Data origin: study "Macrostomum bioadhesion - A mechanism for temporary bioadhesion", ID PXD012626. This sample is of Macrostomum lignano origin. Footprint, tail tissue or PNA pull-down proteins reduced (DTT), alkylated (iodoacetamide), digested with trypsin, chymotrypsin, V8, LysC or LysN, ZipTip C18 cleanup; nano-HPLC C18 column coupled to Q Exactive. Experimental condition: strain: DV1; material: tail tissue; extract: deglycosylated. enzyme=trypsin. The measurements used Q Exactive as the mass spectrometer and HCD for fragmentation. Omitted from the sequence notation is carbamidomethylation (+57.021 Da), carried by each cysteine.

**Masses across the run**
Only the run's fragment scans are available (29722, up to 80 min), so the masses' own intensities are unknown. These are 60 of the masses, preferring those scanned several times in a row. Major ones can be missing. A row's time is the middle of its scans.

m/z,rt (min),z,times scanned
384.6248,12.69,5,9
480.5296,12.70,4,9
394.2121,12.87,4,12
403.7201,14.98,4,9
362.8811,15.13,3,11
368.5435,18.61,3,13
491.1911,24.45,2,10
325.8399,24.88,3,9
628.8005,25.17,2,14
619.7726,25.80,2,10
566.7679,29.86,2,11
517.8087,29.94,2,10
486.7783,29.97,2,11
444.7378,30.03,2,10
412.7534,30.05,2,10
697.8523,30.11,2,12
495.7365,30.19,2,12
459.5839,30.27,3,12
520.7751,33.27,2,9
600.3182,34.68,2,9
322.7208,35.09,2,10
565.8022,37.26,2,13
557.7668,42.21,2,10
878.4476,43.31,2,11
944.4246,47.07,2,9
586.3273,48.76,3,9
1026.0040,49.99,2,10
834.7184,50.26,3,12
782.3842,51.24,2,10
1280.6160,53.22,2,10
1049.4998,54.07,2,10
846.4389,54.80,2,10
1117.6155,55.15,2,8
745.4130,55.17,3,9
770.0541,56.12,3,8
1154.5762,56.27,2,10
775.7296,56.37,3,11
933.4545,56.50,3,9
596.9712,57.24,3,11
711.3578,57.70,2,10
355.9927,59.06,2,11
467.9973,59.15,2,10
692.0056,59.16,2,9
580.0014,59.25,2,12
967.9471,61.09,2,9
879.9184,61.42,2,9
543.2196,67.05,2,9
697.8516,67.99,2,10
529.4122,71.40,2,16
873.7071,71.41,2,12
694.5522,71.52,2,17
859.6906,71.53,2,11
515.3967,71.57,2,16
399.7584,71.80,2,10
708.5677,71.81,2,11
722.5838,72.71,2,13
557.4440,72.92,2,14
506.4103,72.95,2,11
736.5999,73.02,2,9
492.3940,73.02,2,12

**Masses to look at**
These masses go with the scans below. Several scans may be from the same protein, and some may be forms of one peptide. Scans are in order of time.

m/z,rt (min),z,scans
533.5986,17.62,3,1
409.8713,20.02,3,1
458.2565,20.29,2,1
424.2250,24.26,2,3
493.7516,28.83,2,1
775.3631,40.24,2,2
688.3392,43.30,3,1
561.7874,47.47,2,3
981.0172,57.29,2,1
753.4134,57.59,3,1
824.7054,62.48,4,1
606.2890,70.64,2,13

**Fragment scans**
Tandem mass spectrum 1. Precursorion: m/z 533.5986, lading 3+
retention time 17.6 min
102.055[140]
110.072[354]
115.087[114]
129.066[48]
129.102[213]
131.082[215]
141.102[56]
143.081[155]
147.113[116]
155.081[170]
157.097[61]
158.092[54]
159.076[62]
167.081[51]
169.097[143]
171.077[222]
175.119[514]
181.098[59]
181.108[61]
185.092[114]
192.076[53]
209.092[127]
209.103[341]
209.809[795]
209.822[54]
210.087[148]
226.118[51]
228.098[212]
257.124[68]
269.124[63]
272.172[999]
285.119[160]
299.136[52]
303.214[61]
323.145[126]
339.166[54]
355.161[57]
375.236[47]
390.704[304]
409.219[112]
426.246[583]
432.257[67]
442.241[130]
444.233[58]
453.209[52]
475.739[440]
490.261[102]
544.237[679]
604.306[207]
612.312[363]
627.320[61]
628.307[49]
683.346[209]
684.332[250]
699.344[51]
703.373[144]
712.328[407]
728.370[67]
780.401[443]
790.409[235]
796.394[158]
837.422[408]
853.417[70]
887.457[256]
Ion assignments:
544.237: b4
175.119: y1
712.328: b6
887.457: y8
684.332: a6
790.409: y7
604.306: y5
703.373: y6
102.055: immonium E
432.257: y3
269.124: b2-NH3
303.214: y2
444.233: y8^2+
158.092: y1-NH3
What it could be:
  REEEPAPSVGDEKR 99%

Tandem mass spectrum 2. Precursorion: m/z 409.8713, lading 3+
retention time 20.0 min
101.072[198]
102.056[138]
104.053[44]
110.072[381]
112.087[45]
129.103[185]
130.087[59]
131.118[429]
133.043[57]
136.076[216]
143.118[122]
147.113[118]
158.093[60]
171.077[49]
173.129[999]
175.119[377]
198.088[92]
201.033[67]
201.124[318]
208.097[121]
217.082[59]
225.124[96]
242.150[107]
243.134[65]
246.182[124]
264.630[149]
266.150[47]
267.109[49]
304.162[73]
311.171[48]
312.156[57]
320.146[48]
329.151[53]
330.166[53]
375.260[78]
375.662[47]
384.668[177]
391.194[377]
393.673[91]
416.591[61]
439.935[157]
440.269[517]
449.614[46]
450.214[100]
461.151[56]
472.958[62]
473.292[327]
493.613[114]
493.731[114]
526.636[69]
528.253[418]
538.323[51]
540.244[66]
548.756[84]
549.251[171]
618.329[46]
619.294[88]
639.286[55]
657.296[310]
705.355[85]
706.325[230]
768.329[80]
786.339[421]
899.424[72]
Ion assignments:
173.129: internal-SL-CO
786.339: y6
528.253: y4
110.072: immonium H
175.119: y1
391.194: y3
201.124: internal-SL
657.296: y5
101.072: immonium Q
384.668: y6-H2O^2+
549.251: y9-NH3^2+
264.630: y4^2+
102.056: immonium E
493.731: y8^2+
242.150: b2
450.214: y7^2+
225.124: b2-NH3
393.673: y6^2+
548.756: y9-H2O^2+
768.329: y6-H2O
304.162: y2
899.424: y7
243.134: internal-LE
158.093: y1-NH3
217.082: internal-SE
312.156: b3-NH3
639.286: y5-H2O
330.166: internal-SLE
329.151: y5^2+
267.109: internal-EH
320.146: y5-H2O^2+
311.171: b3-H2O
112.087: immonium R-NH3
What it could be:
  LQSLEEHSER 99%

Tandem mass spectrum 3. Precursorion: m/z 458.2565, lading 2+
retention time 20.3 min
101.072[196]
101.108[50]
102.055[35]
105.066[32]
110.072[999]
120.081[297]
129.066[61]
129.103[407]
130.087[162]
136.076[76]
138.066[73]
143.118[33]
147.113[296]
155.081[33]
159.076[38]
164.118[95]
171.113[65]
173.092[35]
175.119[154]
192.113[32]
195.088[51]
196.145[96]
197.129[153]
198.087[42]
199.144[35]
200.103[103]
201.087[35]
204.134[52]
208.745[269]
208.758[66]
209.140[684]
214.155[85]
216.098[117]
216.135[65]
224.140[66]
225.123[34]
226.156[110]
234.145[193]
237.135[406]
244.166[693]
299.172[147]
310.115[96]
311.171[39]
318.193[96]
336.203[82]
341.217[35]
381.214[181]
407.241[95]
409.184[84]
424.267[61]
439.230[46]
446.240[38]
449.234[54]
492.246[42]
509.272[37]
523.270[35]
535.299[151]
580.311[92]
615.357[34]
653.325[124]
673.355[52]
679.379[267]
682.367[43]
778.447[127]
Ion assignments:
110.072: immonium H
209.140: a2
129.103: y1-H2O
237.135: b2
120.081: immonium F
147.113: y1
679.379: y6
101.072: immonium Q
234.145: y2
381.214: y3
130.087: y1-NH3
535.299: b5
299.172: internal-VAQ
778.447: y7
200.103: internal-AQ
318.193: b3-H2O
407.241: b4
580.311: y5
336.203: b3
216.135: y2-H2O
171.113: internal-VA
101.108: immonium K
682.367: b6
492.246: y4-NH3
446.240: internal-VAQF
509.272: y4
199.144: internal-VV
143.118: internal-VA-CO
What it could be:
  HVVAQFSK 99%

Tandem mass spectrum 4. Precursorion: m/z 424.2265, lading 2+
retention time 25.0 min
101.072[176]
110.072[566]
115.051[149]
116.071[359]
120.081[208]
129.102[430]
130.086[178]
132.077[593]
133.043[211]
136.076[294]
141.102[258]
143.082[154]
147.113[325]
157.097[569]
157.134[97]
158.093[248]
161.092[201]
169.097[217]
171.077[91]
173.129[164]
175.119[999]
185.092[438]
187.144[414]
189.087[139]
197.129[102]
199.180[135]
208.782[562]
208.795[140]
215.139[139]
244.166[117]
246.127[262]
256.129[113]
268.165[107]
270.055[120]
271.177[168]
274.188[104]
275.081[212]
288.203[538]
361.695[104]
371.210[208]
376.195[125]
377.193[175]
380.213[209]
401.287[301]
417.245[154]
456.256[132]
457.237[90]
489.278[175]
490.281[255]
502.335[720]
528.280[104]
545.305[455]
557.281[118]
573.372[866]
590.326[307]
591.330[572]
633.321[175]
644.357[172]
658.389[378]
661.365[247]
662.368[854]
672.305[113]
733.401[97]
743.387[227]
Ion assignments:
175.119: y1
573.372: y5
502.335: y4
288.203: y2
401.287: y3
158.093: y1-NH3
275.081: b2
133.043: immonium C(cam)
271.177: y2-NH3
733.401: y6
What it could be:
  NCATLIR 99%

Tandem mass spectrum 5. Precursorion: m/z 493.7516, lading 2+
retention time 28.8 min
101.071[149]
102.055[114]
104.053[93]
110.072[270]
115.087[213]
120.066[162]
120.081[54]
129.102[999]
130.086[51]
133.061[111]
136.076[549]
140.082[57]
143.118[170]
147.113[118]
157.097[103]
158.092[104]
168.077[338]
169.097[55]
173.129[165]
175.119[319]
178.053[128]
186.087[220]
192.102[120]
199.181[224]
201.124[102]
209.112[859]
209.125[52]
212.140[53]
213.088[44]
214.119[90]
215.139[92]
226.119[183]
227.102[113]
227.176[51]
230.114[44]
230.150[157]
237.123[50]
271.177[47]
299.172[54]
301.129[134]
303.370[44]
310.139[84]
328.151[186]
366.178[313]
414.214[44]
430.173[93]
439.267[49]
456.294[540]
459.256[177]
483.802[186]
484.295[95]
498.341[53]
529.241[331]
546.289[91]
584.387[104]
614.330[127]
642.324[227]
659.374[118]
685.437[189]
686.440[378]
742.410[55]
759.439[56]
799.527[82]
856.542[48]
Ion assignments:
136.076: immonium Y
529.241: b4
366.178: b3
110.072: immonium H
642.324: b5
328.151: y3-NH3
120.066: y1
101.071: immonium Q
614.330: a5
102.055: y1-H2O
201.124: a2
430.173: internal-EHY
230.114: y2-H2O
414.214: internal-HYL
What it could be:
  VEHYLPQT 90%
Likely interfering peptide: GVGIISPTNK (2+, m/z 493.29): y1 147.113, b2 157.097, b3 214.119, y4 459.256, y5 546.289, y6 659.374

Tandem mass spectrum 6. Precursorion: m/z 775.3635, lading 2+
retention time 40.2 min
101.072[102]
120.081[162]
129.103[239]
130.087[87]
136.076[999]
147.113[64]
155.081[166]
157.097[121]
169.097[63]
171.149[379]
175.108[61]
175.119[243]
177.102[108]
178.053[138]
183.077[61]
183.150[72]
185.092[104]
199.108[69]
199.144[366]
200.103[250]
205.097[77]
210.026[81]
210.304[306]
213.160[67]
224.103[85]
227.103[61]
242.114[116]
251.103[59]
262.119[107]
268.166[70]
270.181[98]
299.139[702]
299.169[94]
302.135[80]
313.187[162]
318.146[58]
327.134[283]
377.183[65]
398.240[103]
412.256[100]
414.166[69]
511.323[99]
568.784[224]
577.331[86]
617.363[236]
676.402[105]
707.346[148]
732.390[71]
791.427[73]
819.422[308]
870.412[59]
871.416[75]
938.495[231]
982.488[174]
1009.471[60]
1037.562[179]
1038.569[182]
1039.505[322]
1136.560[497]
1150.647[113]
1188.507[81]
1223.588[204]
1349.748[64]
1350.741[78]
Ion assignments:
136.076: immonium Y
299.139: a2
1136.560: y10
1039.505: y9
819.422: y7
327.134: b2
175.119: y1
617.363: y5
568.784: y10^2+
1223.588: y11
982.488: y8
155.081: internal-PG
157.097: internal-SP-CO
242.114: internal-SPG
185.092: internal-SP
224.103: internal-SPG-H2O
732.390: y6
414.166: b3
251.103: internal-YS
318.146: internal-PGY
What it could be:
  YYSPGYSDSLLER 99%

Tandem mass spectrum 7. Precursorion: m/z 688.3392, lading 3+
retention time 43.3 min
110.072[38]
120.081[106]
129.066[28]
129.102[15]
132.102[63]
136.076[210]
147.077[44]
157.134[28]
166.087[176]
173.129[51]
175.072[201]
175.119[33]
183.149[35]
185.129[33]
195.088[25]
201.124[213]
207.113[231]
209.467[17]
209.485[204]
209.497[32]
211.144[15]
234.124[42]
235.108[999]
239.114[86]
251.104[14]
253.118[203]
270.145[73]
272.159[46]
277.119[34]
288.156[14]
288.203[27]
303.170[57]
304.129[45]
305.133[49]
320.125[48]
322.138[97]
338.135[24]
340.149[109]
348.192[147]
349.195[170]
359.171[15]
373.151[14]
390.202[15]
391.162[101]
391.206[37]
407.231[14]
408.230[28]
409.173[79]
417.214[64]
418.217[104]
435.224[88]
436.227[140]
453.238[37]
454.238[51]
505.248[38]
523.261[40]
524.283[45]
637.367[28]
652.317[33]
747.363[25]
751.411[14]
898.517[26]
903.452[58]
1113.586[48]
Ion assignments: -
What it could be: unidentified

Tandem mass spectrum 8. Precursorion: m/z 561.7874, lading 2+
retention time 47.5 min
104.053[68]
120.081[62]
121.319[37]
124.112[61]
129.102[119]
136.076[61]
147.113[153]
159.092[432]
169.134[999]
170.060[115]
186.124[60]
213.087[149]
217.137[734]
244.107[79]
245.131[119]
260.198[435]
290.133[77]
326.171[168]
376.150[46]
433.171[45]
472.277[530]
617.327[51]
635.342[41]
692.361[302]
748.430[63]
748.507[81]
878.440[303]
Ion assignments: -
What it could be: not identified

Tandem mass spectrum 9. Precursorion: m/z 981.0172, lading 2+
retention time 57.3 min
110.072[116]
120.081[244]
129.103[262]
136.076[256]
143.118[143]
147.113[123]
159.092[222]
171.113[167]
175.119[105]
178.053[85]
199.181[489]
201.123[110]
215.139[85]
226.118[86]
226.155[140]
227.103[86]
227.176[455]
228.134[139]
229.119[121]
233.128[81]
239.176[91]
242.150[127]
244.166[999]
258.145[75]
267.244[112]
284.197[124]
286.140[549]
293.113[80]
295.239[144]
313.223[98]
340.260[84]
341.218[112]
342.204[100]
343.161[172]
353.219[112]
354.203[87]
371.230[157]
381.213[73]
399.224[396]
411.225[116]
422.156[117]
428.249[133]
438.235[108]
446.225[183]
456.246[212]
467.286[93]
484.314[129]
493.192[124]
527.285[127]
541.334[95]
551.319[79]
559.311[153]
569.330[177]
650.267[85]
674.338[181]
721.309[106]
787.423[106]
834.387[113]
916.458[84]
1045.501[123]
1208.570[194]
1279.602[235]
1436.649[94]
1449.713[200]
Ion assignments:
244.166: y2
286.140: internal-LDG
199.181: a2
227.176: b2
399.224: b4
129.103: y1-H2O
136.076: immonium Y
1279.602: y11
1449.713: y13
1208.570: y10
446.225: y4
674.338: y6
569.330: b6
343.161: internal-DGLG
171.113: internal-GL
371.230: a4
559.311: y5
143.118: internal-GL-CO
226.155: y2-H2O
228.134: internal-GLG
242.150: internal-GLA
284.197: internal-LGL
493.192: internal-AYEE
147.113: y1
1045.501: y9
229.119: internal-LD
422.156: internal-YEE
341.218: internal-GLGL
201.123: internal-IS
787.423: y7
342.204: b3
541.334: a6
916.458: y8
293.113: internal-YE
551.319: b6-H2O
381.213: b4-H2O
What it could be:
  ILDGLGLAYEEIDISDPK 90%

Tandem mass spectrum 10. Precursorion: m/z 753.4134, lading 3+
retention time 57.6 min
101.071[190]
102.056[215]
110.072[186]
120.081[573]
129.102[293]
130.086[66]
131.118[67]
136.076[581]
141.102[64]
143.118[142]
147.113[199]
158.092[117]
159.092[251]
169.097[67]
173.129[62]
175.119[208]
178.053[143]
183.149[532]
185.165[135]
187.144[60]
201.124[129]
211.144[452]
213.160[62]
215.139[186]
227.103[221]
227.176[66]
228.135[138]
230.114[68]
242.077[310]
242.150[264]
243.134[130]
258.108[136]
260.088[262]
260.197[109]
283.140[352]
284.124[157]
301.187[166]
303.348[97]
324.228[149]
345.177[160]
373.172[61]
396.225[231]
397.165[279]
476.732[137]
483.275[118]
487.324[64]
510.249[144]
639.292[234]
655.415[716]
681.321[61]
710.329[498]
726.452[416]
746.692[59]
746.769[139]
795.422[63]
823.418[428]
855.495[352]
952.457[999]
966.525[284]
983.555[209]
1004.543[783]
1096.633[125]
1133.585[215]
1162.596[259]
Ion assignments:
952.457: b8
655.415: y6
183.149: internal-PL-CO
710.329: b6
211.144: internal-PL
823.418: b7
726.452: y7
855.495: y8
283.140: internal-PAN
129.102: y1-H2O
966.525: y9-NH3
397.165: b3
242.150: internal-LQ
1162.596: b10
639.292: b5
396.225: internal-PANI
227.103: internal-EP
102.056: immonium E
983.555: y9
147.113: y1
101.071: immonium Q
215.139: internal-LE-CO
110.072: immonium H
324.228: internal-PLL
510.249: b4
228.135: internal-NI
476.732: b8^2+
258.108: internal-QE
243.134: internal-LE
1096.633: y10
483.275: y9-H2O^2+
260.197: y2
230.114: internal-QE-CO
169.097: internal-AP
227.176: internal-LL
130.086: y1-NH3
487.324: y4
141.102: internal-AP-CO
795.422: a7
187.144: y3^2+
What it could be:
  CVHLEALEPLLQEAPANILK 99%

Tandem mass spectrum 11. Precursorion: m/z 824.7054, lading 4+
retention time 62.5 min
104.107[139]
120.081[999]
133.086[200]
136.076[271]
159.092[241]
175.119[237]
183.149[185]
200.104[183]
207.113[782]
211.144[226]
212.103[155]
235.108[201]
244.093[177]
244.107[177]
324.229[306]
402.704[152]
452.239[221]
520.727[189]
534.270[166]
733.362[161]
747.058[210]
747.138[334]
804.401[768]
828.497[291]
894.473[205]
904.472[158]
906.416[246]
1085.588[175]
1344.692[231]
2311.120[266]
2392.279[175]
Ion assignments:
804.401: b8
324.229: internal-PLL
828.497: y7
175.119: y1
1344.692: y11
452.239: b9^2+
200.104: internal-AGA
244.093: internal-DAG
1085.588: y9
534.270: b5
733.362: b7
402.704: b8^2+
What it could be:
  HGPELAQAVVDAGAVPLLVLCVQEPDLSLKR isolated at M+1 90%

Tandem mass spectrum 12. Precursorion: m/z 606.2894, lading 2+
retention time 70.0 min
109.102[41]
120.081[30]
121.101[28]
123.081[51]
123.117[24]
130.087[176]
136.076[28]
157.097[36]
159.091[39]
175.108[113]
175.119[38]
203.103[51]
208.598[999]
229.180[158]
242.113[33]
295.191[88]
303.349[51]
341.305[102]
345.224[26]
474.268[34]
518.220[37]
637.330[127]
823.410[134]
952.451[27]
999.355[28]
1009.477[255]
Ion assignments: -
What it could be: not identified

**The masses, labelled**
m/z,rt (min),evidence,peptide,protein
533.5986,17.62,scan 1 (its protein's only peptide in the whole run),REEEPAPSVGDEKR,Translation initiation factor IF-2 (A0A1I8IY56) (rests on one peptide)
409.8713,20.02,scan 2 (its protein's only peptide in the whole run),LQSLEEHSER,Arp2/3 complex 41 kDa subunit (A0A267EUE1) (rests on one peptide)
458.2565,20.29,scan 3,HVVAQFSK,Sperm-associated antigen 6 (A0A267DQ56)
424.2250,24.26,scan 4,NCATLIR,Sperm-associated antigen 6 (A0A267DQ56)
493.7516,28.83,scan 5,VEHYLPQT,Sperm-associated antigen 6 (A0A267DQ56)
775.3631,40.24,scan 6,YYSPGYSDSLLER,Sperm-associated antigen 6 (A0A267DQ56)
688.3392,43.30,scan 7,not assigned,-
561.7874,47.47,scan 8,not assigned,-
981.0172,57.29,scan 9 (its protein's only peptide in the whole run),ILDGLGLAYEEIDISDPK,PA2c domain-containing protein (A0A1I8G9V8) (rests on one peptide)
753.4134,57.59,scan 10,CVHLEALEPLLQEAPANILK,Sperm-associated antigen 6 (A0A267DQ56)
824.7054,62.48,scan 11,HGPELAQAVVDAGAVPLLVLCVQEPDLSLKR isolated at M+1,Sperm-associated antigen 6 (A0A267DQ56)
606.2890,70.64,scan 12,not assigned,-

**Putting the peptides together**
- Scans 3, 4, 5, 6, 10 and 11: 6 peptides of Sperm-associated antigen 6 (BOX15_Mlig008678g1, A0A267DQ56). These scans cover residues 155-185, 270-276, 411-438 and 488-508 of its 508 residues.